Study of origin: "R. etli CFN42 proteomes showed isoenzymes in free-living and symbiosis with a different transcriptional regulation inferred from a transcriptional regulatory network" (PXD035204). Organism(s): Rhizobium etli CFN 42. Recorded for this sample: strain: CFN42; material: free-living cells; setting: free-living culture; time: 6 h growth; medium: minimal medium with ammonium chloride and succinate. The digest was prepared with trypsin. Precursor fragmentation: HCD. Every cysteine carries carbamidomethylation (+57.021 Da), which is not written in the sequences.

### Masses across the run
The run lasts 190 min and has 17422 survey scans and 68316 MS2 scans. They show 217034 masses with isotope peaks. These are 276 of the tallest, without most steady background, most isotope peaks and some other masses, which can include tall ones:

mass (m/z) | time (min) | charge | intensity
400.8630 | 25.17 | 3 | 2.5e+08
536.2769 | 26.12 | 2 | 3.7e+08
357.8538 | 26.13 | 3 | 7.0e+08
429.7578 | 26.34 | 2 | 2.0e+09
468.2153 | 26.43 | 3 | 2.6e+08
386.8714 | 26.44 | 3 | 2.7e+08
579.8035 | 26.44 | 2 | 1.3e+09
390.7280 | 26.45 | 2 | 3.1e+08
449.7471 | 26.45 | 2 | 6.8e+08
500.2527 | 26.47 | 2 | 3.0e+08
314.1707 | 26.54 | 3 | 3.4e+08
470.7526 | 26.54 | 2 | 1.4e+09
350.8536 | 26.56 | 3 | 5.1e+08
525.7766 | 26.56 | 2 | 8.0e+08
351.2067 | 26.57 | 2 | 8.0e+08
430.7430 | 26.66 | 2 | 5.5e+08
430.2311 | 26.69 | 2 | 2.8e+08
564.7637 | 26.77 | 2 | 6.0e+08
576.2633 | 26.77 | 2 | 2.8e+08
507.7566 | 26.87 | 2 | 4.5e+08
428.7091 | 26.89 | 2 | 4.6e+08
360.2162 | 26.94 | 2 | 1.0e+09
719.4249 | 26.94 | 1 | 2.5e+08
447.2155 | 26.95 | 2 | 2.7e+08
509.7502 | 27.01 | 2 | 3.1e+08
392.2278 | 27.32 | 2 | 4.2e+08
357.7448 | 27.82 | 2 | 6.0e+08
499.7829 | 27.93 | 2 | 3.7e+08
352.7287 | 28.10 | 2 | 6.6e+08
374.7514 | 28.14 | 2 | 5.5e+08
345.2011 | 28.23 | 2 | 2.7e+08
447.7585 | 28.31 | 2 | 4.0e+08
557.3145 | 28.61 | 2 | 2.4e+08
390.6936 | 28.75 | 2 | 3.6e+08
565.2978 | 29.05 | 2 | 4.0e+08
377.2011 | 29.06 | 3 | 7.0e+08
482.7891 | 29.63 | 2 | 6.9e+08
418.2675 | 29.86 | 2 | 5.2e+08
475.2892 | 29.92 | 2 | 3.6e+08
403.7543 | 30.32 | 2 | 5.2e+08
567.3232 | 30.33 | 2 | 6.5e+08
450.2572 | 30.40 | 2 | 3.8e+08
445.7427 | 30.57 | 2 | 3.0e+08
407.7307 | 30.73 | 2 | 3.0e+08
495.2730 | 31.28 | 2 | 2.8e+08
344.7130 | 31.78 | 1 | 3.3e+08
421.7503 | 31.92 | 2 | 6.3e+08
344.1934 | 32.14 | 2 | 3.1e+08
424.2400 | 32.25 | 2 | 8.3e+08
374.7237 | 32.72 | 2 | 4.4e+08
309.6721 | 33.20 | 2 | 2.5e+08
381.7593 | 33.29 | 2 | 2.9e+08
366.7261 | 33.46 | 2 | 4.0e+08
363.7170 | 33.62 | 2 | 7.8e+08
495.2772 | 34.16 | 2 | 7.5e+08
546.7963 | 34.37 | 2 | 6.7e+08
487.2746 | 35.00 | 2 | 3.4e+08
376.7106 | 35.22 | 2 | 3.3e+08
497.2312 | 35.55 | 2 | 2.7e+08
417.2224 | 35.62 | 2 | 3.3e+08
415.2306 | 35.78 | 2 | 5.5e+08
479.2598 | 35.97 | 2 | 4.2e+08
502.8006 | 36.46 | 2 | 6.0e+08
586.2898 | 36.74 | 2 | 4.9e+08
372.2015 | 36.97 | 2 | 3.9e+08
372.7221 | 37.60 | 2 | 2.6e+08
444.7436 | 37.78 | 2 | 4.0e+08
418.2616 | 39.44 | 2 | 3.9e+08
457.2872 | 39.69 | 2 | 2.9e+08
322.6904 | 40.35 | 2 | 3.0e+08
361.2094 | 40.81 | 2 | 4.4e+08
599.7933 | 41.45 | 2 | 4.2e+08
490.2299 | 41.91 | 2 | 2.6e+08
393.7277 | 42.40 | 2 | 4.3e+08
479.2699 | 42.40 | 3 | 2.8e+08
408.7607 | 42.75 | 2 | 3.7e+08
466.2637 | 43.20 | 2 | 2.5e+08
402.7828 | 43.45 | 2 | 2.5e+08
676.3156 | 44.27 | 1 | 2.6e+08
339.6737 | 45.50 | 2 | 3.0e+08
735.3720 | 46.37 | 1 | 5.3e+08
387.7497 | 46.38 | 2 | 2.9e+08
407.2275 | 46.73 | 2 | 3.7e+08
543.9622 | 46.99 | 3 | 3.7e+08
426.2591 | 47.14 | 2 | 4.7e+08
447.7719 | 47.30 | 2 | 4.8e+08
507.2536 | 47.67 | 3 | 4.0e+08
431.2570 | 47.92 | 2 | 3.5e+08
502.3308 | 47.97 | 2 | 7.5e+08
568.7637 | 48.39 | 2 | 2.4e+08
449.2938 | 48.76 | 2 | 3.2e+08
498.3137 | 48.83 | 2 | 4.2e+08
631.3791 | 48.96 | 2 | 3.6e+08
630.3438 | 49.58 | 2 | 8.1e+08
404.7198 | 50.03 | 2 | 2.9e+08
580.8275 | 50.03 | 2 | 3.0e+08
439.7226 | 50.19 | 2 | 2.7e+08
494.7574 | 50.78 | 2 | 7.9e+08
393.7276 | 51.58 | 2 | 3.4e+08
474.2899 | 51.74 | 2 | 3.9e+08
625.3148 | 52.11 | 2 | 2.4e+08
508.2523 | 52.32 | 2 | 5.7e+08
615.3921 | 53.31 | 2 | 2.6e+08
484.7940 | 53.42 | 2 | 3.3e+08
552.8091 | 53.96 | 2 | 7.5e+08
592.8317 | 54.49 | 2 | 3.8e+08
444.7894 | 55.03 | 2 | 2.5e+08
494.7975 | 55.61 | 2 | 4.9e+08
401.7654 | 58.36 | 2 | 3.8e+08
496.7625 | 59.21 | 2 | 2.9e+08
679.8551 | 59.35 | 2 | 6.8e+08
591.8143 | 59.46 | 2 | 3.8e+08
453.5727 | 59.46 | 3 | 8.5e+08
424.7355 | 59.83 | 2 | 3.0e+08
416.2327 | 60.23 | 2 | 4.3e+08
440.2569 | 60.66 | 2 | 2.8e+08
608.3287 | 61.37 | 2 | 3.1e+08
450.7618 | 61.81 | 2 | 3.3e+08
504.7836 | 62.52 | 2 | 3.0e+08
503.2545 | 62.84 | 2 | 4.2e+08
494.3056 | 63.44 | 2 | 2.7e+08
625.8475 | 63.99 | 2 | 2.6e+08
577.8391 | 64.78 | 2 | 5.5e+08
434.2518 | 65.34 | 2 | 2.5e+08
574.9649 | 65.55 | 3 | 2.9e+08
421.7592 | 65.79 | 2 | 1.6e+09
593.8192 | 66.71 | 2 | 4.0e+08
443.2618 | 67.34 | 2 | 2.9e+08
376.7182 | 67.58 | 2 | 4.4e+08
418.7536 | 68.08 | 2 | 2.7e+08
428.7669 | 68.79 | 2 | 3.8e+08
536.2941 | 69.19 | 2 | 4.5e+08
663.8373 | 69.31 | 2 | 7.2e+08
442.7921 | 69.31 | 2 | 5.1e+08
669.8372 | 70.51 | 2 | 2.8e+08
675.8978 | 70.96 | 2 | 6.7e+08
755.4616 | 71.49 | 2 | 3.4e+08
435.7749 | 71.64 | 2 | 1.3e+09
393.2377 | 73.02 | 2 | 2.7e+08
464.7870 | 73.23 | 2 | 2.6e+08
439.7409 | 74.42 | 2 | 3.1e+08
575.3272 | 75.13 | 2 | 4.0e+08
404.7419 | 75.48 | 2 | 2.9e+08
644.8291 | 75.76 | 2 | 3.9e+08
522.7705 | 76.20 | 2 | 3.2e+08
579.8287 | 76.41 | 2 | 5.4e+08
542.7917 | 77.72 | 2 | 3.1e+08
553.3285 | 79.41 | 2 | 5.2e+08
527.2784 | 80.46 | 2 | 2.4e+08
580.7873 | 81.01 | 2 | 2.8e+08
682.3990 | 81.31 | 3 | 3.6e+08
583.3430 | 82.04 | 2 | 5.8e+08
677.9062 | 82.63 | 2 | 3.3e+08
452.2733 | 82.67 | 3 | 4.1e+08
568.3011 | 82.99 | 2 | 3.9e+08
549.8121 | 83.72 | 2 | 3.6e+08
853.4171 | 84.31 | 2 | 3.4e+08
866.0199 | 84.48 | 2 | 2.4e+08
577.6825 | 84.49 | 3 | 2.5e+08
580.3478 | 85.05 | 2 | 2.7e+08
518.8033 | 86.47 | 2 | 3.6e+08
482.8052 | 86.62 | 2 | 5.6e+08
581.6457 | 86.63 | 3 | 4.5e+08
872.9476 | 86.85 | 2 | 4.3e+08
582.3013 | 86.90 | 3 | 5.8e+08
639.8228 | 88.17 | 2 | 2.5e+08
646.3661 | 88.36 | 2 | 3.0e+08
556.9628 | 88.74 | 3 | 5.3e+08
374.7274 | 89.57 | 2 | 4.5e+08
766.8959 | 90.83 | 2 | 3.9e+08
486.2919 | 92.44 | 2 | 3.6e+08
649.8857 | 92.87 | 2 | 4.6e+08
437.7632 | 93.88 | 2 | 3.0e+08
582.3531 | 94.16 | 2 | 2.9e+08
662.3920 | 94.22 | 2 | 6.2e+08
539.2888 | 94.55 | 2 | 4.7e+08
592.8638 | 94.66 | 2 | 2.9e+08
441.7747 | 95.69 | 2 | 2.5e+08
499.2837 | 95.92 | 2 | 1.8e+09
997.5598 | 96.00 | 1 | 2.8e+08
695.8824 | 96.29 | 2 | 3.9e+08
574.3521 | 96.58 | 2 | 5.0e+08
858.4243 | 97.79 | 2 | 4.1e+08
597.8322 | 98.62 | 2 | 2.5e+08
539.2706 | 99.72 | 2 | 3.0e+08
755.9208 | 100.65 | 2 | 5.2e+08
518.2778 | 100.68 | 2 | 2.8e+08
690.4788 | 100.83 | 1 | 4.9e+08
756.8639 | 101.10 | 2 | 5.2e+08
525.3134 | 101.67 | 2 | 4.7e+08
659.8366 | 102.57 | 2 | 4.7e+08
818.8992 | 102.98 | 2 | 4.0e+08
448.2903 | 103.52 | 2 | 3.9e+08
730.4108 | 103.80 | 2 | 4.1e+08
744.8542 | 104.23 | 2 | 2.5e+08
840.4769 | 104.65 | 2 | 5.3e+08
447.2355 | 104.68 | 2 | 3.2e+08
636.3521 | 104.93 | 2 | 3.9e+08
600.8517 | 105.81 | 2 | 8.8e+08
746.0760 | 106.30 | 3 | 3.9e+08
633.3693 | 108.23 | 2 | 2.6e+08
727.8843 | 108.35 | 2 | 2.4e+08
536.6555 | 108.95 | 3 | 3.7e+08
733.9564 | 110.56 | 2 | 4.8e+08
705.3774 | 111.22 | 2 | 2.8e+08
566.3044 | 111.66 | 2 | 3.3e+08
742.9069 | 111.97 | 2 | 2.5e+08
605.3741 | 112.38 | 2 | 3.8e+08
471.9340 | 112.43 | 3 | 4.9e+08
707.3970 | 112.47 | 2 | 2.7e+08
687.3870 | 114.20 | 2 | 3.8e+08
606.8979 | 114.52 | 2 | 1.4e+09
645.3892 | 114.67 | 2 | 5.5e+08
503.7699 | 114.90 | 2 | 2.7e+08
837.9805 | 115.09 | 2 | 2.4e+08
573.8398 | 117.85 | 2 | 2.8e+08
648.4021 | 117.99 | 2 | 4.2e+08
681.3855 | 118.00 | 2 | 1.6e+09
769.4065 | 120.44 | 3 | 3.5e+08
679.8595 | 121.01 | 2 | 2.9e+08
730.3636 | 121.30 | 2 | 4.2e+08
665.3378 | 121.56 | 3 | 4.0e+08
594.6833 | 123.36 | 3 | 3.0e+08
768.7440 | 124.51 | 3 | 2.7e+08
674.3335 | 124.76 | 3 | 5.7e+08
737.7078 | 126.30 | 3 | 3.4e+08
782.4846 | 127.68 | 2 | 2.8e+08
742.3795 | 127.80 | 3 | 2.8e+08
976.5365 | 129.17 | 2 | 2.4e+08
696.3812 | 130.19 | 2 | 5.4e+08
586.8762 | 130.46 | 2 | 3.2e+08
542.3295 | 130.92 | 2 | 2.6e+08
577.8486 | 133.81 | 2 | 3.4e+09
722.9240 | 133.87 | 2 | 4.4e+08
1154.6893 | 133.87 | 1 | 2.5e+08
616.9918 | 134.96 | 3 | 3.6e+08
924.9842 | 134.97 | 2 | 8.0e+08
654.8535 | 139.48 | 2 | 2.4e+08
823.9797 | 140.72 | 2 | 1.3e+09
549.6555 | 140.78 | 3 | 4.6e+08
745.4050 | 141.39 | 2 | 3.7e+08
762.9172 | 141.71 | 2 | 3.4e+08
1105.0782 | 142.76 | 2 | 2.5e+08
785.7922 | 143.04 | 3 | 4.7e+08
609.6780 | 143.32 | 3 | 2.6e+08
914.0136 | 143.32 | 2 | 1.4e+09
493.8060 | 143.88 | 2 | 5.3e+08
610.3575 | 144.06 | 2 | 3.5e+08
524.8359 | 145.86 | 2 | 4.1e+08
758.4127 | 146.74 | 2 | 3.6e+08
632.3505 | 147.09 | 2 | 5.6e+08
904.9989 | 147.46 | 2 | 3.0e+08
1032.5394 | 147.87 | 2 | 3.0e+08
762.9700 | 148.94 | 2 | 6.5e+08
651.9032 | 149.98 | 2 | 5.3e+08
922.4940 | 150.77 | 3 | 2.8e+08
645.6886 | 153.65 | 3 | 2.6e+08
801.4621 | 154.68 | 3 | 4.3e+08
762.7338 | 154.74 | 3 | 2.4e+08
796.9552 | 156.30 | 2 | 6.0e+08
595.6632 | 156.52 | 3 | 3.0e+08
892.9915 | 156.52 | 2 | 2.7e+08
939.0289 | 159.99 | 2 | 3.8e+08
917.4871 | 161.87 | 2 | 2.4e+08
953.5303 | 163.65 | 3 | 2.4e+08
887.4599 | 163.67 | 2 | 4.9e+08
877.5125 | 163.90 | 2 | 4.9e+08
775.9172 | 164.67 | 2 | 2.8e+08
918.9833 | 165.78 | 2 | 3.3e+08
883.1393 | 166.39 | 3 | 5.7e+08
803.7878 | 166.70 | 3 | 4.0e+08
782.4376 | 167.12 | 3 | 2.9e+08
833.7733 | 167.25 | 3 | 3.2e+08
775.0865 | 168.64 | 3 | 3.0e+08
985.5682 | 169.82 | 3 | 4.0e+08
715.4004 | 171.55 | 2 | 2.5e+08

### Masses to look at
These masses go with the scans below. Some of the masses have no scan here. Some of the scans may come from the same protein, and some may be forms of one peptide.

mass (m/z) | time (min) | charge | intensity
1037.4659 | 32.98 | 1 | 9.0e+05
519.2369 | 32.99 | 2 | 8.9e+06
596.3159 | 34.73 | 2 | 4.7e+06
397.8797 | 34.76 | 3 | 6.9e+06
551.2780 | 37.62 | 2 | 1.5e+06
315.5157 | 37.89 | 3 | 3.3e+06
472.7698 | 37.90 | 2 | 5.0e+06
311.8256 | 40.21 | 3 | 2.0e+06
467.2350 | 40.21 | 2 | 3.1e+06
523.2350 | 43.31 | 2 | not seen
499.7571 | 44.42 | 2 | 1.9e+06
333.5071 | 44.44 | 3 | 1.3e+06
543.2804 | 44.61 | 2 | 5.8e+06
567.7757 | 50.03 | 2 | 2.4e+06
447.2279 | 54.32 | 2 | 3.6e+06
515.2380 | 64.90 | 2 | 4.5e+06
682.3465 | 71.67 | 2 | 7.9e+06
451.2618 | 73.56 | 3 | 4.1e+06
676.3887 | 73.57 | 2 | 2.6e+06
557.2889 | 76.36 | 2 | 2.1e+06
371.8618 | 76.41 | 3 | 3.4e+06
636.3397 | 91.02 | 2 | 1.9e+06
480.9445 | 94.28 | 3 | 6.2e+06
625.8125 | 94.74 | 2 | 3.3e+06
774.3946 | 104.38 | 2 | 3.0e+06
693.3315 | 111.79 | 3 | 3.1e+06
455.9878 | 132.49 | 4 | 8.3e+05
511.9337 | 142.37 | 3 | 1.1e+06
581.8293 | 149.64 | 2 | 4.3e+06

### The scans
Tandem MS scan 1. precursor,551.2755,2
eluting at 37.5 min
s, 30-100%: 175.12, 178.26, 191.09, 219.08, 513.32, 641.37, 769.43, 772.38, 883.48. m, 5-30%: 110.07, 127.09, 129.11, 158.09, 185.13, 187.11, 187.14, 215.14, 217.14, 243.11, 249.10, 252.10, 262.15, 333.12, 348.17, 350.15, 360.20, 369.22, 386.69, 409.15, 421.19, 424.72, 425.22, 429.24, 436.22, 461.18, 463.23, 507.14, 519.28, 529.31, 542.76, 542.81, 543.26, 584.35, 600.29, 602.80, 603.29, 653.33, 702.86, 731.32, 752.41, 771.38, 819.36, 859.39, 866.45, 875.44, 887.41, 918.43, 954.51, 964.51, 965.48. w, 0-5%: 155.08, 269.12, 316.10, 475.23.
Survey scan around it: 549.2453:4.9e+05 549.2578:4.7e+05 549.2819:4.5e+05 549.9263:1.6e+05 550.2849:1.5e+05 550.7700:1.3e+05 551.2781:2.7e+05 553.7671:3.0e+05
First choice: M(+15.99)ANQGAPQLR 99%
Protein: Acyl-CoA dehydrogenase protein (aidB, Q2K9P4)
Peak annotations:
m/z 155.08: b2-64
m/z 158.09: y1-17
m/z 175.12: y1
m/z 191.09: a2
m/z 219.08: b2
m/z 243.11: internal-NQ
m/z 269.12: b3-64
m/z 316.10: b3-17
m/z 333.12: b3
m/z 461.18: b4
m/z 513.32: y4
m/z 519.28: precursor-64^2
m/z 542.76: precursor-17^2
m/z 543.26: precursor-17^2 13C
m/z 584.35: y5
m/z 641.37: y6
m/z 752.41: y7-17
m/z 769.43: y7
m/z 866.45: y8-17
m/z 883.48: y8
m/z 954.51: y9

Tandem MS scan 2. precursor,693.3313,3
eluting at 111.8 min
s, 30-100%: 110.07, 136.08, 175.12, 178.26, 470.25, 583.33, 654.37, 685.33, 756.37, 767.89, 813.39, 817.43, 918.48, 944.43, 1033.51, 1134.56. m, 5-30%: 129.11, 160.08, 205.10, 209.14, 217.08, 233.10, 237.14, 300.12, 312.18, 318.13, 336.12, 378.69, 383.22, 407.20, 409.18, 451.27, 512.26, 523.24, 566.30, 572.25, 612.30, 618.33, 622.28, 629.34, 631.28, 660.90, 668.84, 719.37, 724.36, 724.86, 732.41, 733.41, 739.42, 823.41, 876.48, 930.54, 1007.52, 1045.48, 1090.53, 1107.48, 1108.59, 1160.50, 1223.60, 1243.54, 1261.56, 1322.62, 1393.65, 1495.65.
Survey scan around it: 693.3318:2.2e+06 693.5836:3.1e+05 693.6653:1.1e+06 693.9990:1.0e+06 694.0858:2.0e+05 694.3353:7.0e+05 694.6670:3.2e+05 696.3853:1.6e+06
First choice: HVGDYLAGMTDTYAISAHR 99%
Protein: Deoxyguanosinetriphosphate triphosphohydrolase-like protein (RHE_CH01817, Q2K976) (or a close relative)
Peak annotations:
m/z 110.07: H immonium
m/z 136.08: Y immonium
m/z 175.12: y1
m/z 205.10: internal-MT-28
m/z 209.14: a2
m/z 217.08: internal-TD
m/z 233.10: internal-MT
m/z 237.14: b2
m/z 300.12: internal-TDT-18
m/z 312.18: y2
m/z 318.13: internal-TDT
m/z 336.12: internal-GDY
m/z 378.69: b7^2
m/z 383.22: y3
m/z 407.20: b8^2
m/z 409.18: b4
m/z 470.25: y4
m/z 523.24: b10^2
m/z 572.25: b5
m/z 583.33: y5
m/z 622.28: b12-18^2
m/z 631.28: b12^2
m/z 654.37: y6
m/z 685.33: b6
m/z 756.37: b7
m/z 813.39: b8
m/z 817.43: y7
m/z 918.48: y8
m/z 944.43: b9
m/z 1033.51: y9
m/z 1045.48: b10
m/z 1134.56: y10
m/z 1160.50: b11
m/z 1243.54: b12-18
m/z 1261.56: b12
m/z 1322.62: y12
m/z 1393.65: y13
m/z 1495.65: b14

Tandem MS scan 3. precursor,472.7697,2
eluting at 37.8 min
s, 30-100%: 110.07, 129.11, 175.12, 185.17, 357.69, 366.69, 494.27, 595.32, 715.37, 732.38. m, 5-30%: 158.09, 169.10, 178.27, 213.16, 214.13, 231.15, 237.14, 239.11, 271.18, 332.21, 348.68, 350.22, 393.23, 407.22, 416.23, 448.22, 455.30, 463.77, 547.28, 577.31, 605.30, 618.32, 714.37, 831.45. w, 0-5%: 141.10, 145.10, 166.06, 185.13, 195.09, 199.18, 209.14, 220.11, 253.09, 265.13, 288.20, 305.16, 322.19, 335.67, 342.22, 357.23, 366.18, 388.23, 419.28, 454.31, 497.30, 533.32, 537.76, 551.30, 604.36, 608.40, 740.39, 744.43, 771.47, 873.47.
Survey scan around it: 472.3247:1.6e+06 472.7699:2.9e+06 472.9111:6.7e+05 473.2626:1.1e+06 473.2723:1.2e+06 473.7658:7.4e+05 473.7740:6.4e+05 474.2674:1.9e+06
First choice: IVHTTAFR 99%
Protein: Deoxyguanosinetriphosphate triphosphohydrolase-like protein (RHE_CH01817, Q2K976) (or a close relative)
Peak annotations:
m/z 110.07: H immonium
m/z 158.09: y1-17
m/z 175.12: y1
m/z 185.17: a2
m/z 209.14: internal-VH-28
m/z 213.16: b2
m/z 237.14: internal-VH
m/z 239.11: internal-HT
m/z 305.16: y2-17
m/z 322.19: y2
m/z 332.21: b3-18
m/z 350.22: b3
m/z 357.69: y6-18^2
m/z 366.69: y6^2
m/z 393.23: y3
m/z 407.22: y7-18^2
m/z 416.23: y7^2
m/z 463.77: precursor-18^2
m/z 494.27: y4
m/z 577.31: y5-18
m/z 595.32: y5
m/z 714.37: y6-18
m/z 732.38: y6
m/z 831.45: y7

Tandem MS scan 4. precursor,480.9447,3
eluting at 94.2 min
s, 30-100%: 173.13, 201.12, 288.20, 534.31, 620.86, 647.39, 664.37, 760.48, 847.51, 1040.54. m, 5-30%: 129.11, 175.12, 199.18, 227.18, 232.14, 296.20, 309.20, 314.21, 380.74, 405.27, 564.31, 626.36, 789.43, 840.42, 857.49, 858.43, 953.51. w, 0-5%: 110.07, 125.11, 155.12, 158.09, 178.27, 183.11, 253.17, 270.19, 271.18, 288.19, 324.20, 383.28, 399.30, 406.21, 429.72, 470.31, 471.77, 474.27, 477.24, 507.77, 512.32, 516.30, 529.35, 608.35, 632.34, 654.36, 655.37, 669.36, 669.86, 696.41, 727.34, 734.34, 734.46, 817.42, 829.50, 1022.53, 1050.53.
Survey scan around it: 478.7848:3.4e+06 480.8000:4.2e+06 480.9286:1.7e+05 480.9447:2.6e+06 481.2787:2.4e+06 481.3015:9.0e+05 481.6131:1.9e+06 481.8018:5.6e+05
First choice: LSILRPESAADIR 99%
Protein: Deoxyguanosinetriphosphate triphosphohydrolase-like protein (RHE_CH01817, Q2K976)
Peak annotations:
m/z 158.09: y1-17
m/z 173.13: a2
m/z 175.12: y1
m/z 183.11: b2-18
m/z 199.18: internal-IL-28
m/z 201.12: b2
m/z 227.18: internal-IL
m/z 270.19: y2-18
m/z 271.18: y2-17
m/z 288.20: y2
m/z 296.20: b3-18
m/z 314.21: b3
m/z 383.28: internal-ILR
m/z 429.72: y8^2
m/z 470.31: internal-SILR
m/z 474.27: y4
m/z 507.77: y9^2
m/z 564.31: y10^2
m/z 620.86: y11^2
m/z 632.34: y6
m/z 655.37: y12-18^2
m/z 664.37: y12^2
m/z 840.42: y8-18
m/z 858.43: y8

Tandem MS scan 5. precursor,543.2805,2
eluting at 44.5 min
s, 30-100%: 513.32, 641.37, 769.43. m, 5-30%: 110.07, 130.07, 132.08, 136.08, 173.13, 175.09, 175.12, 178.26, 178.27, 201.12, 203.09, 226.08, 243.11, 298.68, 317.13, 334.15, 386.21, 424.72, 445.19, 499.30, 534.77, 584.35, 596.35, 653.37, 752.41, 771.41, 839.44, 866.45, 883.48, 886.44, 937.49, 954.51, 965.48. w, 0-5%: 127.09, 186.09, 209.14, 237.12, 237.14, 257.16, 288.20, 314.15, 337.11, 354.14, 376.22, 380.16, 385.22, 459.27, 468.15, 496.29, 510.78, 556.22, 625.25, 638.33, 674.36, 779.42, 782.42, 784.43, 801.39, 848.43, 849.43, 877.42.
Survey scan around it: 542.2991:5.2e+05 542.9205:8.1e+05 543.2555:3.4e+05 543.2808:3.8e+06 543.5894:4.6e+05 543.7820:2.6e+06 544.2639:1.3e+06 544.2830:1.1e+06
Compared with scan 1, the neutral mass is about 15.99 Da lighter. The peaks in common include that scan's y1, y4, y5, y6, y7, y8 and y9. Moved by the same mass: scan 1's b2 to 203.09, b3 to 317.13, b4 to 445.19.
First choice: MANQGAPQLR 99%
Protein: Acyl-CoA dehydrogenase protein (aidB, Q2K9P4)
Peak annotations:
m/z 175.09: a2
m/z 175.12: y1
m/z 186.09: internal-AN
m/z 203.09: b2
m/z 243.11: internal-NQ
m/z 288.20: y2
m/z 314.15: internal-ANQ
m/z 317.13: b3
m/z 385.22: y7^2
m/z 445.19: b4
m/z 496.29: y4-17
m/z 513.32: y4
m/z 534.77: precursor-17^2
m/z 556.22: b6-17
m/z 584.35: y5
m/z 641.37: y6
m/z 752.41: y7-17
m/z 769.43: y7
m/z 866.45: y8-17
m/z 883.48: y8
m/z 937.49: y9-17
m/z 954.51: y9
Another precursor seems to contribute: TVDPSQAVNR, charge 2, m/z 543.78; its peaks: b2 201.12, y4 459.27, y6 674.36, y7 771.41, y8 886.44

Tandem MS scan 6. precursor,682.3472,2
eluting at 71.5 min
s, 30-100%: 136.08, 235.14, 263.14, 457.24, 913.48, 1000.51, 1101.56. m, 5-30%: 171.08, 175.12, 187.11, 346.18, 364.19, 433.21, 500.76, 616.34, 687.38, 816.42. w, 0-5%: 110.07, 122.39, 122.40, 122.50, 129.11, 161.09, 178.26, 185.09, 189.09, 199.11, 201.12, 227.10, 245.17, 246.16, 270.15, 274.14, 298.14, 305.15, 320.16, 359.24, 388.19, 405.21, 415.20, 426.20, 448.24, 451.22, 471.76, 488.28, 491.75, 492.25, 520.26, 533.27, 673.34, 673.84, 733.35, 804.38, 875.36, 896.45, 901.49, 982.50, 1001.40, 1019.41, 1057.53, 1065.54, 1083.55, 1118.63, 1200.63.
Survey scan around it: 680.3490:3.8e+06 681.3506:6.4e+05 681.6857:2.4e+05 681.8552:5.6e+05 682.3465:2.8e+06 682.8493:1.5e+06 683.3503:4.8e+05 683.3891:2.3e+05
First choice: YVTSPEAQELAR 99%
Protein: Acyl-CoA dehydrogenase protein (aidB, Q2K9P4)
Peak annotations:
m/z 136.08: Y immonium
m/z 161.09: internal-TS-28
m/z 171.08: internal-TS-18
m/z 175.12: y1
m/z 185.09: internal-SP
m/z 189.09: internal-TS
m/z 199.11: internal-PE-28
m/z 201.12: internal-VT
m/z 227.10: internal-PE
m/z 235.14: a2
m/z 246.16: y2
m/z 263.14: b2
m/z 298.14: internal-PEA
m/z 346.18: b3-18
m/z 359.24: y3
m/z 364.19: b3
m/z 426.20: internal-PEAQ
m/z 433.21: b4-18
m/z 448.24: y8-18^2
m/z 451.22: b4
m/z 457.24: y8^2
m/z 488.28: y4
m/z 491.75: y9-18^2
m/z 492.25: y9-18^2 13C
m/z 500.76: y9^2
m/z 616.34: y5
m/z 673.34: precursor-18^2
m/z 673.84: precursor-17^2
m/z 687.38: y6
m/z 816.42: y7
m/z 896.45: y8-17
m/z 913.48: y8
m/z 982.50: y9-18
m/z 1000.51: y9
m/z 1083.55: y10-18
m/z 1101.56: y10
m/z 1200.63: y11

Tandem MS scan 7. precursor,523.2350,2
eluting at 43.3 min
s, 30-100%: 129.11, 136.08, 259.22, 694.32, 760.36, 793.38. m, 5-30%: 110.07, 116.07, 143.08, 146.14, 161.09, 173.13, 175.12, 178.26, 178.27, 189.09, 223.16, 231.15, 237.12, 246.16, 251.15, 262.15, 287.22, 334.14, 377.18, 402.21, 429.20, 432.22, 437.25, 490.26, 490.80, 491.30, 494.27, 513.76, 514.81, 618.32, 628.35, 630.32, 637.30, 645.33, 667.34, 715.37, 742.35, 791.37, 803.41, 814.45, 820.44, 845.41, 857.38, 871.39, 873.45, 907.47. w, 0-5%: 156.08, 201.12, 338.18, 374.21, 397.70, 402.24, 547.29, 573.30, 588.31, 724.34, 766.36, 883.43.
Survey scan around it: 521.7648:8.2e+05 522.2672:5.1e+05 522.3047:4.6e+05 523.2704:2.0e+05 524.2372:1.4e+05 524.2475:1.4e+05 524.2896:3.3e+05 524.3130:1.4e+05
First choice: STYGM(+15.99)LDSR 99%
Protein: Acyl-CoA dehydrogenase protein (aidB, Q2K9P4)
Peak annotations:
m/z 136.08: Y immonium
m/z 161.09: a2
m/z 175.12: y1
m/z 189.09: b2
m/z 237.12: y4-17^2
m/z 262.15: y2
m/z 334.14: b3-18
m/z 377.18: y3
m/z 429.20: y7^2
m/z 490.26: y4
m/z 573.30: y5-64
m/z 630.32: y6-64
m/z 637.30: y5
m/z 694.32: y6
m/z 793.38: y7-64
m/z 857.38: y7

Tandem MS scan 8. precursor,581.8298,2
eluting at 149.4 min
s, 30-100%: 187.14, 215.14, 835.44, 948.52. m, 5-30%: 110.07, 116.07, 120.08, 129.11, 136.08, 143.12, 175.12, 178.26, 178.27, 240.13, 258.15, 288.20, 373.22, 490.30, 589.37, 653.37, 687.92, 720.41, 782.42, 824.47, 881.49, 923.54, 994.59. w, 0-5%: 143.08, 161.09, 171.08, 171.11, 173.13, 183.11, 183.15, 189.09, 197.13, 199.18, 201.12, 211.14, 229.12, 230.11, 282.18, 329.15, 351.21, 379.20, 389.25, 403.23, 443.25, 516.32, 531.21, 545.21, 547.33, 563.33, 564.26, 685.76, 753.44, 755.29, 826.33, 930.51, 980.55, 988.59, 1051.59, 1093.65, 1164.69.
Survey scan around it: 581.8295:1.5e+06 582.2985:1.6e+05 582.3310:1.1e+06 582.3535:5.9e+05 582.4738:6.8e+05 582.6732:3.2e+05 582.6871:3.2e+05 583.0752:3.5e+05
First choice: TILDMVTLTR 99%
Protein: Acyl-CoA dehydrogenase protein (aidB, Q2K9P4)
Peak annotations:
m/z 173.13: internal-VT-28
m/z 175.12: y1
m/z 183.11: internal-VT-18
m/z 187.14: a2
m/z 197.13: b2-18
m/z 201.12: internal-VT
m/z 215.14: b2
m/z 229.12: internal-LD
m/z 389.25: y3
m/z 443.25: b4
m/z 490.30: y4
m/z 589.37: y5
m/z 720.41: y6
m/z 835.44: y7
m/z 930.51: y8-18
m/z 948.52: y8
Another precursor seems to contribute: STQVADGHDMDHYAADAAAVVEHLDLR, charge 5, m/z 582.27; its peaks: b2 189.09, y2 288.20, y3 403.23, y4 516.32, y5 653.37, y6 782.42, y7 881.49, y8 980.55, y9 1051.59

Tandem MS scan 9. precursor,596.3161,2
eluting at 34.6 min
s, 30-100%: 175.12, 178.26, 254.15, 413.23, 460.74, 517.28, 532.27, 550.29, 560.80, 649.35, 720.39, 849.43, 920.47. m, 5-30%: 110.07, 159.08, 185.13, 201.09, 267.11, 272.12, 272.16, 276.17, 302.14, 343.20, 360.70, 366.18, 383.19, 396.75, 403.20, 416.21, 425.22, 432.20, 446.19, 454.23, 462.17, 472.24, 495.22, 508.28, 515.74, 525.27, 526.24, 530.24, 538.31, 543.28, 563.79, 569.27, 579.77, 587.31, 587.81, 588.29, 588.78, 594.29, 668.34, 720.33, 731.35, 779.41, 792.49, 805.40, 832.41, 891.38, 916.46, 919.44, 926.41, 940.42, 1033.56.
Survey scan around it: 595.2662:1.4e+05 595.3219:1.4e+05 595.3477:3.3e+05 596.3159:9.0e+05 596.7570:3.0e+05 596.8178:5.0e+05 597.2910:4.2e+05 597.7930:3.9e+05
First choice: ASLAEAVHHTR 99%
Protein: Acyl-CoA dehydrogenase protein (aidB, Q2K9P4)
Peak annotations:
m/z 110.07: H immonium
m/z 159.08: b2
m/z 175.12: y1
m/z 185.13: internal-LA
m/z 201.09: internal-AE
m/z 254.15: b3-18
m/z 272.12: internal-AEA
m/z 272.16: b3
m/z 276.17: y2
m/z 343.20: b4
m/z 360.70: y6^2
m/z 413.23: y3
m/z 416.21: y7-18^2
m/z 425.22: y7^2
m/z 454.23: b5-18
m/z 460.74: y8^2
m/z 472.24: b5
m/z 508.28: y9-18^2
m/z 517.28: y9^2
m/z 525.27: b6-18
m/z 532.27: y4-18
m/z 543.28: b6
m/z 550.29: y4
m/z 560.80: y10^2
m/z 587.31: precursor-18^2
m/z 587.81: precursor-17^2
m/z 649.35: y5
m/z 720.39: y6
m/z 779.41: b8
m/z 832.41: y7-17
m/z 849.43: y7
m/z 916.46: b9
m/z 920.47: y8
m/z 1033.56: y9

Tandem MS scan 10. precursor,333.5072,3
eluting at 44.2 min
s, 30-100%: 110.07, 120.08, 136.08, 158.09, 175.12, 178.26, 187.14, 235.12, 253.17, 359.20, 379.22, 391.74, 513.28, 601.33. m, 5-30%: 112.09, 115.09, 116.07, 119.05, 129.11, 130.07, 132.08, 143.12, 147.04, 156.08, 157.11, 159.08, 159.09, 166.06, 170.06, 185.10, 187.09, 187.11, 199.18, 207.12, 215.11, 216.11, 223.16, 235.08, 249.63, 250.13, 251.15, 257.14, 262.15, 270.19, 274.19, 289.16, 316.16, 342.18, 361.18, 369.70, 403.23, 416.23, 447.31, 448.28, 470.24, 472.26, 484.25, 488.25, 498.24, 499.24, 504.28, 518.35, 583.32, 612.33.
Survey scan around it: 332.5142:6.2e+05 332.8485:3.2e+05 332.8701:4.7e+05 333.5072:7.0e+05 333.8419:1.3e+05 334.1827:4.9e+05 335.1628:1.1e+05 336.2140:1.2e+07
First choice: YPHLEPSR 99%
Protein: Deoxyguanosinetriphosphate triphosphohydrolase-like protein (RHE_CH01817, Q2K976) (or a close relative)
Peak annotations:
m/z 110.07: H immonium
m/z 112.09: R-17 immonium
m/z 136.08: Y immonium
m/z 157.11: y1-18
m/z 158.09: y1-17
m/z 175.12: y1
m/z 262.15: y2
m/z 342.18: y3-17
m/z 359.20: y3
m/z 361.18: y6-17^2
m/z 369.70: y6^2
m/z 470.24: y4-18
m/z 488.25: y4
m/z 583.32: y5-18
m/z 601.33: y5

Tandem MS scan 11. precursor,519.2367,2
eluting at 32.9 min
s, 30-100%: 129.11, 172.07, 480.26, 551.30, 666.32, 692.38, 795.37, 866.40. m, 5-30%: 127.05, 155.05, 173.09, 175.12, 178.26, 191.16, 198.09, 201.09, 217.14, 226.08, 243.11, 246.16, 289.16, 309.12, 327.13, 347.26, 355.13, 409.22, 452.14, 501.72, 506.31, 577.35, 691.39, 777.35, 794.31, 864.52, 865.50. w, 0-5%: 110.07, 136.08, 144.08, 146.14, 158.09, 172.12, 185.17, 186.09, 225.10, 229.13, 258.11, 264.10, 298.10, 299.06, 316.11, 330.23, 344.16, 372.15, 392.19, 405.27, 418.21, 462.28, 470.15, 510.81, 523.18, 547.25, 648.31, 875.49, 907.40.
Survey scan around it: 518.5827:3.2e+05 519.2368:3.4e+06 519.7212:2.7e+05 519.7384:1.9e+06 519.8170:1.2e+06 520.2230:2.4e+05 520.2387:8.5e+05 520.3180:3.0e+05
First choice: GNAEDAAYAR 99%
Protein: Acyl-CoA dehydrogenase protein (aidB, Q2K9P4)
Peak annotations:
m/z 136.08: Y immonium
m/z 144.08: a2
m/z 155.05: b2-17
m/z 158.09: y1-17
m/z 172.07: b2
m/z 173.09: internal-AE-28
m/z 175.12: y1
m/z 186.09: internal-NA
m/z 201.09: internal-AE
m/z 225.10: b3-18
m/z 226.08: b3-17
m/z 229.13: y2-17
m/z 243.11: b3
m/z 246.16: y2
m/z 258.11: internal-DAA
m/z 298.10: internal-AED-18
m/z 316.11: internal-AED
m/z 344.16: a4
m/z 355.13: b4-17
m/z 372.15: b4
m/z 392.19: y3-17
m/z 409.22: y3
m/z 470.15: b5-17
m/z 480.26: y4
m/z 551.30: y5
m/z 648.31: y6-18
m/z 666.32: y6
m/z 777.35: y7-18
m/z 795.37: y7
m/z 866.40: y8

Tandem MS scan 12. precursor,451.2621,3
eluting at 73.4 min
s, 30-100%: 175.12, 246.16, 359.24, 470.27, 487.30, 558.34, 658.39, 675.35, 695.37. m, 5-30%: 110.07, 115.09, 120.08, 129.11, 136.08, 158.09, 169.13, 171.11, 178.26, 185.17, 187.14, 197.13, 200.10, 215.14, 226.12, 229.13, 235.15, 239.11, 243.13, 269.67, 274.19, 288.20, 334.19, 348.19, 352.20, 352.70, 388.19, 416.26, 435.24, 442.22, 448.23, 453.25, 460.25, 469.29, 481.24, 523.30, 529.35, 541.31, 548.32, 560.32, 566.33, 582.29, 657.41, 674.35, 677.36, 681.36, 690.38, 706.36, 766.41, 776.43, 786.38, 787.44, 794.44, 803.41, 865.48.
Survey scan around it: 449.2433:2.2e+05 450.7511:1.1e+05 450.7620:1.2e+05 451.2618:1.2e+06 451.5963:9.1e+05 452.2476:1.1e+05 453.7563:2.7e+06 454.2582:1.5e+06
First choice: LTHTIEVAQIAR 99%
Protein: Deoxyguanosinetriphosphate triphosphohydrolase-like protein (RHE_CH01817, Q2K976) (or a close relative)
Peak annotations:
m/z 110.07: H immonium
m/z 158.09: y1-17
m/z 171.11: internal-VA
m/z 175.12: y1
m/z 187.14: a2
m/z 197.13: b2-18
m/z 200.10: internal-AQ
m/z 215.14: b2
m/z 229.13: y2-17
m/z 239.11: internal-TH
m/z 243.13: internal-IE
m/z 246.16: y2
m/z 334.19: b3-18
m/z 348.19: b6^2
m/z 352.20: b3
m/z 359.24: y3
m/z 435.24: b4-18
m/z 453.25: b4
m/z 469.29: y4-18
m/z 470.27: y4-17
m/z 481.24: internal-HTIE
m/z 487.30: y4
m/z 541.31: y5-17
m/z 548.32: b5-18
m/z 558.34: y5
m/z 560.32: y10-18^2
m/z 566.33: b5
m/z 657.41: y6
m/z 677.36: b6-18
m/z 695.37: b6
m/z 776.43: b7-18
m/z 794.44: b7
m/z 865.48: b8

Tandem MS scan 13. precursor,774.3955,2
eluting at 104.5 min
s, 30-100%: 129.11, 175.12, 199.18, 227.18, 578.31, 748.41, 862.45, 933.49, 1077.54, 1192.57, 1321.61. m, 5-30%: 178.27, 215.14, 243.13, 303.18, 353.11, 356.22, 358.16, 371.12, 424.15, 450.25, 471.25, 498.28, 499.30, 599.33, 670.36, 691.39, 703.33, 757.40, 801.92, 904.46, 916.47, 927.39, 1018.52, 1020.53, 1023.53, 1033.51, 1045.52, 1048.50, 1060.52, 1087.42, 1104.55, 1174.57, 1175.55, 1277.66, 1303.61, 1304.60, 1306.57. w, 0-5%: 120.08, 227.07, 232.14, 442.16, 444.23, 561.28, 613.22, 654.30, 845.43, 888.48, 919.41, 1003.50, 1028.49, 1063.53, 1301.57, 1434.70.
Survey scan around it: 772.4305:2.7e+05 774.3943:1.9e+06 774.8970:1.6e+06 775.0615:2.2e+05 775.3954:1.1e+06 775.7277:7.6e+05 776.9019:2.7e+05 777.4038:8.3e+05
First choice: LLEDGSANGLQFQR 99%
Protein: Acyl-CoA dehydrogenase protein (aidB, Q2K9P4)
Peak annotations:
m/z 120.08: F immonium
m/z 175.12: y1
m/z 199.18: a2
m/z 215.14: internal-LE-28
m/z 227.18: b2
m/z 243.13: internal-LE
m/z 303.18: y2
m/z 356.22: b3
m/z 358.16: internal-LED
m/z 450.25: y3
m/z 471.25: b4
m/z 561.28: y4-17
m/z 578.31: y4
m/z 691.39: y5
m/z 748.41: y6
m/z 845.43: y7-17
m/z 862.45: y7
m/z 916.47: y8-17
m/z 933.49: y8
m/z 1003.50: y9-17
m/z 1020.53: y9
m/z 1060.52: y10-17
m/z 1077.54: y10
m/z 1174.57: y11-18
m/z 1175.55: y11-17
m/z 1192.57: y11
m/z 1303.61: y12-18
m/z 1304.60: y12-17
m/z 1321.61: y12
m/z 1434.70: y13

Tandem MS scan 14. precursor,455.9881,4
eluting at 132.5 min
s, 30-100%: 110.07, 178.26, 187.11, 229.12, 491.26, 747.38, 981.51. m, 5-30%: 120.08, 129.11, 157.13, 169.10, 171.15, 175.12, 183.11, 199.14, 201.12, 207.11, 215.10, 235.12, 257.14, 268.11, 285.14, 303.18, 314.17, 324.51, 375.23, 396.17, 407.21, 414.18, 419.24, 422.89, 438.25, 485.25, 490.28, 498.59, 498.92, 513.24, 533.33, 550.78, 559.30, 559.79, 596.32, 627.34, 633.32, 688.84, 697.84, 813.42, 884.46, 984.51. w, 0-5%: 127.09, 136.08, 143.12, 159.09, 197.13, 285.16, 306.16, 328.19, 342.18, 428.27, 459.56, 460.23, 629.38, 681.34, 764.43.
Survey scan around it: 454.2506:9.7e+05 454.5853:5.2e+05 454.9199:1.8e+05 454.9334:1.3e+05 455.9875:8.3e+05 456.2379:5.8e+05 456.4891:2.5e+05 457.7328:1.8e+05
First choice: LDVVEFHPAWHALMR 99%
Protein: Acyl-CoA dehydrogenase protein (aidB, Q2K9P4)
Peak annotations:
m/z 110.07: H immonium
m/z 120.08: F immonium
m/z 159.09: W immonium
m/z 169.10: internal-PA
m/z 171.15: internal-VV-28
m/z 175.12: y1
m/z 187.11: internal-DV-28
m/z 199.14: internal-VV
m/z 201.12: a2
m/z 215.10: internal-DV
m/z 229.12: b2
m/z 235.12: internal-HP
m/z 257.14: internal-FH-28
m/z 285.14: internal-FH
m/z 306.16: y2
m/z 314.17: y5^2
m/z 328.19: b3
m/z 396.17: internal-EFH-18
m/z 407.21: y6^2
m/z 414.18: internal-EFH
m/z 419.24: y3
m/z 490.28: y4
m/z 491.26: y8^2
m/z 498.59: y12^3
m/z 498.92: y12^3 13C
m/z 513.24: internal-VEFH
m/z 559.79: y9^2
m/z 627.34: y5
m/z 633.32: y10^2
m/z 688.84: y11-18^2
m/z 697.84: y11^2
m/z 747.38: y12^2
m/z 813.42: y6
m/z 884.46: y7
m/z 981.51: y8

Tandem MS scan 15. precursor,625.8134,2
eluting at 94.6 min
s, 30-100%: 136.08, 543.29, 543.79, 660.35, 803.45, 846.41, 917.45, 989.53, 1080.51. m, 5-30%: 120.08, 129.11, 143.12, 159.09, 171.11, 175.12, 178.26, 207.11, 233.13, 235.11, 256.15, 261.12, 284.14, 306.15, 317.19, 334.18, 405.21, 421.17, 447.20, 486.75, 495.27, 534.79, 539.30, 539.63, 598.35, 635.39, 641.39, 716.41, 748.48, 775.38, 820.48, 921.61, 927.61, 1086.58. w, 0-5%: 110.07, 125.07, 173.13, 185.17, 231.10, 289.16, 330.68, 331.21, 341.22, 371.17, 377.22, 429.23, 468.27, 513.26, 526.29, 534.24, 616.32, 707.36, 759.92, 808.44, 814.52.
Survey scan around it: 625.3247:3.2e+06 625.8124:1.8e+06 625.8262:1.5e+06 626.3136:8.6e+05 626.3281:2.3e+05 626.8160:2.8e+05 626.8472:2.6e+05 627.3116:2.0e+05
First choice: AVYAADPWTTR 99%
Protein: Deoxyguanosinetriphosphate triphosphohydrolase-like protein (RHE_CH01817, Q2K976) (or a close relative)
Peak annotations:
m/z 136.08: Y immonium
m/z 143.12: a2
m/z 159.09: W immonium
m/z 171.11: b2
m/z 175.12: y1
m/z 306.15: internal-YAA
m/z 330.68: y5^2
m/z 334.18: b3
m/z 377.22: y3
m/z 405.21: b4
m/z 421.17: internal-YAAD
m/z 660.35: y5
m/z 775.38: y6
m/z 846.41: y7
m/z 917.45: y8
m/z 1080.51: y9

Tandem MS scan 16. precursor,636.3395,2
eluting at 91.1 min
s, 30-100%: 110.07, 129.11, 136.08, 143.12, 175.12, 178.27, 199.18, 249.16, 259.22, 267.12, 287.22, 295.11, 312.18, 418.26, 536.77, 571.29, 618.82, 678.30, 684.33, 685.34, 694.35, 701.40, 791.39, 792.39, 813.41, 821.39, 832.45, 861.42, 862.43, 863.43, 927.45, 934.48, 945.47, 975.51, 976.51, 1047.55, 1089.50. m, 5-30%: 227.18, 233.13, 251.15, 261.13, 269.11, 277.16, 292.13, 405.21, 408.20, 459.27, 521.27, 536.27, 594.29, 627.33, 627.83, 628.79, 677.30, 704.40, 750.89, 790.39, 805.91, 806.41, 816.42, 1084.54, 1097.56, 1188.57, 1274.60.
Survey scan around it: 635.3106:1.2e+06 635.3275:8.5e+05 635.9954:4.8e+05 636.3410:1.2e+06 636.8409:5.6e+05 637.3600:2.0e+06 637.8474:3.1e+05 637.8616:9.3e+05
First choice: GIREDLENIGR 99%
Protein: Acyl-CoA dehydrogenase protein (aidB, Q2K9P4)
Peak annotations:
m/z 143.12: a2
m/z 175.12: y1
m/z 459.27: y4
m/z 571.29: b5
m/z 627.33: precursor-18^2
m/z 627.83: precursor-17^2
m/z 701.40: y6
m/z 813.41: b7
m/z 816.42: y7
m/z 927.45: b8
m/z 945.47: y8
m/z 1084.54: y9-17
m/z 1097.56: b10

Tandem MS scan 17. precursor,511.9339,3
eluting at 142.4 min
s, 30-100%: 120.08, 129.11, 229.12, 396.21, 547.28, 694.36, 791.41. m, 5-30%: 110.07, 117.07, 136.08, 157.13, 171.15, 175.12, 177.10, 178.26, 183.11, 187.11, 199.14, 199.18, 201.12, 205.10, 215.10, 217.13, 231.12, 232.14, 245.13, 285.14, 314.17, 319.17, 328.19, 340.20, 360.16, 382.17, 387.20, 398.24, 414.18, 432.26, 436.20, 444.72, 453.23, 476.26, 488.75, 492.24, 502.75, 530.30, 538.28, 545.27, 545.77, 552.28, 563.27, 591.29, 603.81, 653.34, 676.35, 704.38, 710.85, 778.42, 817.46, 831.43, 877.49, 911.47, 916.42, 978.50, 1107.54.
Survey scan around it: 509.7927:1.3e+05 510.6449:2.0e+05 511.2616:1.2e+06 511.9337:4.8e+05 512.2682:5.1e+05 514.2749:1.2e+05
Compared with scan 14, this peptide measures about 287.14 Da lighter. The peaks in common include that scan's b2 and b3. Shifted by that mass, divided by the ion's charge: that scan's y5 to 340.20 (y3 here), y12^2 to 603.81 (y10^2 here).
First choice: LDVVEFHPAWHAL 99%
Protein: Acyl-CoA dehydrogenase protein (aidB, Q2K9P4)
Peak annotations:
m/z 110.07: H immonium
m/z 120.08: F immonium
m/z 201.12: a2
m/z 229.12: b2
m/z 314.17: internal-DVV
m/z 328.19: b3
m/z 340.20: y3
m/z 414.18: internal-EFH
m/z 492.24: internal-HPAW
m/z 545.27: y9-18^2
m/z 545.77: y9-18^2 13C
m/z 563.27: internal-PAWHA
m/z 603.81: y10^2
m/z 653.34: y11^2
m/z 710.85: y12^2
m/z 831.43: y7
m/z 978.50: y8
m/z 1107.54: y9

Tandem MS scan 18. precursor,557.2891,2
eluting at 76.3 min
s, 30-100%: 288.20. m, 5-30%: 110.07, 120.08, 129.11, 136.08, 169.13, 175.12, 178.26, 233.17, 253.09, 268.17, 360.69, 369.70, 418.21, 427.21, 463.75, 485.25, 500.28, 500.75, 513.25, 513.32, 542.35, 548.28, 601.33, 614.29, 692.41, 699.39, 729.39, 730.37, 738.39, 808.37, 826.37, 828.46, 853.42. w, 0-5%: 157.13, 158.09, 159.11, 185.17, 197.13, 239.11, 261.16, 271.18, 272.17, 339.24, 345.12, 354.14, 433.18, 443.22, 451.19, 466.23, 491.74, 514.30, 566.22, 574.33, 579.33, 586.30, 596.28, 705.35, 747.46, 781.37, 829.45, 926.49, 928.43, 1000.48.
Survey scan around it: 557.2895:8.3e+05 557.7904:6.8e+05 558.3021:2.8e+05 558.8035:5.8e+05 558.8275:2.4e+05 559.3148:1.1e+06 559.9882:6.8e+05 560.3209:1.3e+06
First choice: LFDHTPDLR 99%
Protein: Deoxyguanosinetriphosphate triphosphohydrolase-like protein (RHE_CH01817, Q2K976) (or a close relative)
Peak annotations:
m/z 110.07: H immonium
m/z 120.08: F immonium
m/z 158.09: y1-17
m/z 175.12: y1
m/z 233.17: a2
m/z 239.11: internal-HT
m/z 253.09: internal-DH
m/z 261.16: b2
m/z 271.18: y2-17
m/z 288.20: y2
m/z 354.14: internal-DHT
m/z 360.69: y6-18^2
m/z 369.70: y6^2
m/z 418.21: y7-18^2
m/z 427.21: y7^2
m/z 451.19: internal-DHTP
m/z 485.25: a4
m/z 491.74: y8-18^2
m/z 500.28: y4
m/z 500.75: y8^2
m/z 513.25: b4
m/z 548.28: precursor-18^2
m/z 586.30: a5
m/z 596.28: b5-18
m/z 601.33: y5
m/z 614.29: b5
m/z 738.39: y6
m/z 808.37: b7-18
m/z 826.37: b7
m/z 853.42: y7
m/z 1000.48: y8

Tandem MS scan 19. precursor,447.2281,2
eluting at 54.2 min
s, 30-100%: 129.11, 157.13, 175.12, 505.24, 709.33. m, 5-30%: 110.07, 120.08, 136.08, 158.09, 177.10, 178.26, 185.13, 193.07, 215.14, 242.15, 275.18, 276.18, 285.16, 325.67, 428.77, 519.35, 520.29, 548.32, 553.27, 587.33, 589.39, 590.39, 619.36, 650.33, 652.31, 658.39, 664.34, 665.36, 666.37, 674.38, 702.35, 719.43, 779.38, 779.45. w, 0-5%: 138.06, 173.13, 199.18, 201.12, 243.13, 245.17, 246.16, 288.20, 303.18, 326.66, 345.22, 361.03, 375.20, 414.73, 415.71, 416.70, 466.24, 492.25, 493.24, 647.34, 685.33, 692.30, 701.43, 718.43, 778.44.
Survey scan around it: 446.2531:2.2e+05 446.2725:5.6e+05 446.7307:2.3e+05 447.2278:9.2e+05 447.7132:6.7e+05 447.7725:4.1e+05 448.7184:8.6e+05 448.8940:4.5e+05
First choice: ALGFGGSER 95%
Protein: Deoxyguanosinetriphosphate triphosphohydrolase-like protein (RHE_CH01817, Q2K976) (or a close relative)
Peak annotations:
m/z 120.08: F immonium
m/z 157.13: a2
m/z 158.09: y1-17
m/z 175.12: y1
m/z 185.13: b2
m/z 242.15: b3
m/z 326.66: y6^2
m/z 505.24: y5
m/z 652.31: y6
m/z 692.30: y7-17
m/z 709.33: y7

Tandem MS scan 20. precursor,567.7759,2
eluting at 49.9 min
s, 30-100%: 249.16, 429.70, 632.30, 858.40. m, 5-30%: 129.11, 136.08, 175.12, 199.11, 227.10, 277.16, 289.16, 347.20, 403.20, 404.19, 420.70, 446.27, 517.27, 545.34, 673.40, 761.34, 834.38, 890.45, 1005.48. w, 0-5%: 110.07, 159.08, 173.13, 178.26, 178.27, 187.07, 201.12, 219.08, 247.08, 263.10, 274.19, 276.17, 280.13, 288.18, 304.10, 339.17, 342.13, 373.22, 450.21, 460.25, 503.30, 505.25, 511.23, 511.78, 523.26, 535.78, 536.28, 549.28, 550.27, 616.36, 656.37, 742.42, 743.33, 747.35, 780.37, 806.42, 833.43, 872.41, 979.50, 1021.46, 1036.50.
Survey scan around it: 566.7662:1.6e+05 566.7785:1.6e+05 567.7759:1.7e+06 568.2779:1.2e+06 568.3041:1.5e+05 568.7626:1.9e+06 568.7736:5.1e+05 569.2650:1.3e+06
First choice: LYPEDGSPTR 99%
Protein: Deoxyguanosinetriphosphate triphosphohydrolase-like protein (RHE_CH01817, Q2K976)
Peak annotations:
m/z 136.08: Y immonium
m/z 175.12: y1
m/z 199.11: internal-PT
m/z 227.10: internal-PE
m/z 249.16: a2
m/z 276.17: y2
m/z 277.16: b2
m/z 342.13: internal-PED
m/z 373.22: y3
m/z 420.70: y8-18^2
m/z 429.70: y8^2
m/z 460.25: y4
m/z 511.23: y9^2
m/z 517.27: y5
m/z 632.30: y6
m/z 743.33: y7-18
m/z 761.34: y7
m/z 858.40: y8
m/z 1021.46: y9
Another precursor seems to contribute: MDGCQVVATR, charge 2, m/z 568.76; its peaks: b2 247.08, b3 304.10, y3 347.20, y4 446.27, y5 545.34, y6 673.40, y7 833.43, y8 890.45, y9 1005.48

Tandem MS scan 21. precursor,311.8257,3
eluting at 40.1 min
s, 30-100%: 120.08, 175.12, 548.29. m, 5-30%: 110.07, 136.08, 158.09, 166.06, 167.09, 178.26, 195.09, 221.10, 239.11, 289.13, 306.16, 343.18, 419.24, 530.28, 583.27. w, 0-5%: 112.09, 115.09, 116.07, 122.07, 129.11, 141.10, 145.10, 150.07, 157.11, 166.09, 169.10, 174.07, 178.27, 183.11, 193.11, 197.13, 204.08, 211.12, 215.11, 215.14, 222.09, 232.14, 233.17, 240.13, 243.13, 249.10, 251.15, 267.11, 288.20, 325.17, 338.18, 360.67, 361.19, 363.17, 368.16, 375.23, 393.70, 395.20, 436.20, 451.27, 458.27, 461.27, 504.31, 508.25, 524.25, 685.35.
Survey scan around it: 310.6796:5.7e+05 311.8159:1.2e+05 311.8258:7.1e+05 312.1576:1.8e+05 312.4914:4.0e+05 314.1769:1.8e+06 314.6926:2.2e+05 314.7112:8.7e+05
First choice: FTHEIMR 99%
Protein: Deoxyguanosinetriphosphate triphosphohydrolase-like protein (RHE_CH01817, Q2K976) (or a close relative)
Peak annotations:
m/z 110.07: H immonium
m/z 112.09: R-17 immonium
m/z 120.08: F immonium
m/z 157.11: y1-18
m/z 158.09: y1-17
m/z 175.12: y1
m/z 211.12: internal-TH-28
m/z 215.14: internal-EI-28
m/z 221.10: internal-TH-18
m/z 239.11: internal-TH
m/z 243.13: internal-EI
m/z 249.10: internal-HE-18
m/z 267.11: internal-HE
m/z 289.13: y2-17
m/z 306.16: y2
m/z 343.18: y5^2
m/z 368.16: internal-THE
m/z 393.70: y6^2
m/z 419.24: y3
m/z 530.28: y4-18
m/z 548.29: y4
m/z 685.35: y5

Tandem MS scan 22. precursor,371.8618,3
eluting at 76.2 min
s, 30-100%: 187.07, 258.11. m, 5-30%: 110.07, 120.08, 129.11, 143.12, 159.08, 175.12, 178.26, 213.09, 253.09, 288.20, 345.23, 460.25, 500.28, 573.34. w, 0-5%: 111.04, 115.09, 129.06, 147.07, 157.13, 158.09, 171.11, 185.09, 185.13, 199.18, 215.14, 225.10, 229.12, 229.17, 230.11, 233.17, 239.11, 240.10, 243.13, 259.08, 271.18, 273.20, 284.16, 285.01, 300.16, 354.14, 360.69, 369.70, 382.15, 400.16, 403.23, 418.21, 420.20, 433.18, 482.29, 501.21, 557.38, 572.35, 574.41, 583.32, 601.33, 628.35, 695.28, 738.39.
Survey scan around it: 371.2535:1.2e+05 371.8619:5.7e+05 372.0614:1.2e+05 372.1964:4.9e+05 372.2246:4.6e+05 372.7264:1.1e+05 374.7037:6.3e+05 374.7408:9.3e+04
The same neutral mass as scan 18, in a different charge state and at about the same time. Recurring here: scan 18's y1, y2, y4, y5, y6 and y6^2.
First choice: LFDHTPDLR 99%
Protein: Deoxyguanosinetriphosphate triphosphohydrolase-like protein (RHE_CH01817, Q2K976) (or a close relative)
Peak annotations:
m/z 110.07: H immonium
m/z 120.08: F immonium
m/z 158.09: y1-17
m/z 175.12: y1
m/z 233.17: a2
m/z 271.18: y2-17
m/z 288.20: y2
m/z 360.69: y6-18^2
m/z 369.70: y6^2
m/z 403.23: y3
m/z 418.21: y7-18^2
m/z 500.28: y4
m/z 583.32: y5-18
m/z 601.33: y5
m/z 738.39: y6

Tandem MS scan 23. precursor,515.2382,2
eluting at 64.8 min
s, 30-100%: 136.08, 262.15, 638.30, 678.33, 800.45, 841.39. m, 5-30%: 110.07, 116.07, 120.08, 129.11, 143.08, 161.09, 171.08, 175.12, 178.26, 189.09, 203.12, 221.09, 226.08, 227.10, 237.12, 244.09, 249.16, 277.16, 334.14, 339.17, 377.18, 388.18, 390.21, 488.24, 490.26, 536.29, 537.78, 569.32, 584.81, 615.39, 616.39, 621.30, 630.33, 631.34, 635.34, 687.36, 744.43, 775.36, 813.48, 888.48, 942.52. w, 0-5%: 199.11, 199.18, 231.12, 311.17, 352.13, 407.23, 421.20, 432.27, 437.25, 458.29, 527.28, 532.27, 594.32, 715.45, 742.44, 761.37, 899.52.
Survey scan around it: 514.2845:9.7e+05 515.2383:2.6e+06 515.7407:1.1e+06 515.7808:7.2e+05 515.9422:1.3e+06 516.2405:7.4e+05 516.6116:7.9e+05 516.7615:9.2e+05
Relative to scan 7, the neutral mass is about 15.99 Da lighter. Shared peaks include that scan's b2, y1, y2, y3 and y4. Moved by the same mass, divided by the ion's charge: scan 7's y5 to 621.30, y6 to 678.33, y7 to 841.39, y7^2 to 421.20.
First choice: STYGMLDSR 99%
Protein: Acyl-CoA dehydrogenase protein (aidB, Q2K9P4)
Peak annotations:
m/z 136.08: Y immonium
m/z 161.09: a2
m/z 171.08: b2-18
m/z 175.12: y1
m/z 189.09: b2
m/z 221.09: internal-YG
m/z 237.12: y4-17^2
m/z 262.15: y2
m/z 334.14: b3-18
m/z 352.13: internal-YGM
m/z 377.18: y3
m/z 421.20: y7^2
m/z 490.26: y4
m/z 621.30: y5
m/z 678.33: y6
m/z 841.39: y7

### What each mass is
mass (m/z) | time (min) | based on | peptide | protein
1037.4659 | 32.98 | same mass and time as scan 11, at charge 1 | GNAEDAAYAR | aidB
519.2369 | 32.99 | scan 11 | GNAEDAAYAR | aidB
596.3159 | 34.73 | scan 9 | ASLAEAVHHTR | aidB
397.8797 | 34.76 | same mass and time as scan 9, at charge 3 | ASLAEAVHHTR | aidB
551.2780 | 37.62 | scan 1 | M(+15.99)ANQGAPQLR | aidB
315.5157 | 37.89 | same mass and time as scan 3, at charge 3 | IVHTTAFR | RHE_CH01817 (or a close relative)
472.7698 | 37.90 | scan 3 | IVHTTAFR | RHE_CH01817 (or a close relative)
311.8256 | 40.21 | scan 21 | FTHEIMR | RHE_CH01817 (or a close relative)
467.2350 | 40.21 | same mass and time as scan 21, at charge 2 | FTHEIMR | RHE_CH01817 (or a close relative)
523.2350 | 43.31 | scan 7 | STYGM(+15.99)LDSR | aidB
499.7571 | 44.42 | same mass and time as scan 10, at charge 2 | YPHLEPSR | RHE_CH01817 (or a close relative)
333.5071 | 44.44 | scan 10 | YPHLEPSR | RHE_CH01817 (or a close relative)
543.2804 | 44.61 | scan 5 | MANQGAPQLR | aidB
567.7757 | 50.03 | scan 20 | LYPEDGSPTR | RHE_CH01817
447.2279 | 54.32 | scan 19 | ALGFGGSER | RHE_CH01817 (or a close relative)
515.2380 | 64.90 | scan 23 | STYGMLDSR | aidB
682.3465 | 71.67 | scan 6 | YVTSPEAQELAR | aidB
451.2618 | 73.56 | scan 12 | LTHTIEVAQIAR | RHE_CH01817 (or a close relative)
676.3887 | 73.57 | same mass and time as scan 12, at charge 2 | LTHTIEVAQIAR | RHE_CH01817 (or a close relative)
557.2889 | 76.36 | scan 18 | LFDHTPDLR | RHE_CH01817 (or a close relative)
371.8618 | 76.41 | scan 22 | LFDHTPDLR | RHE_CH01817 (or a close relative)
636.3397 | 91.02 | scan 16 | GIREDLENIGR | aidB
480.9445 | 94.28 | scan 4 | LSILRPESAADIR | RHE_CH01817
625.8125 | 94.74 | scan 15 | AVYAADPWTTR | RHE_CH01817 (or a close relative)
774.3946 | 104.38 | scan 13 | LLEDGSANGLQFQR | aidB
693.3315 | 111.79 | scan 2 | HVGDYLAGMTDTYAISAHR | RHE_CH01817 (or a close relative)
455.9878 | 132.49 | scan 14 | LDVVEFHPAWHALMR | aidB
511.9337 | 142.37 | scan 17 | LDVVEFHPAWHAL | aidB
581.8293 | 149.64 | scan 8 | TILDMVTLTR | aidB

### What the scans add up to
- Scans 1, 5, 6, 7, 8, 9, 11, 13, 14, 16, 17 and 23: 10 peptides of Acyl-CoA dehydrogenase protein (aidB, Q2K9P4). These scans cover residues 42-74, 83-97, 250-263, 297-306, 319-329, 374-383 and 529-537 of its 552 residues.
- Scans 2, 3, 4, 10, 12, 15, 18, 19, 20, 21 and 22: 10 peptides of Deoxyguanosinetriphosphate triphosphohydrolase-like protein (RHE_CH01817, Q2K976). These scans cover residues 7-26, 29-38, 48-55, 76-87, 254-268, 286-298, 377-395 and 397-405 of its 405 residues. 8 of the peptides could also come from a close relative.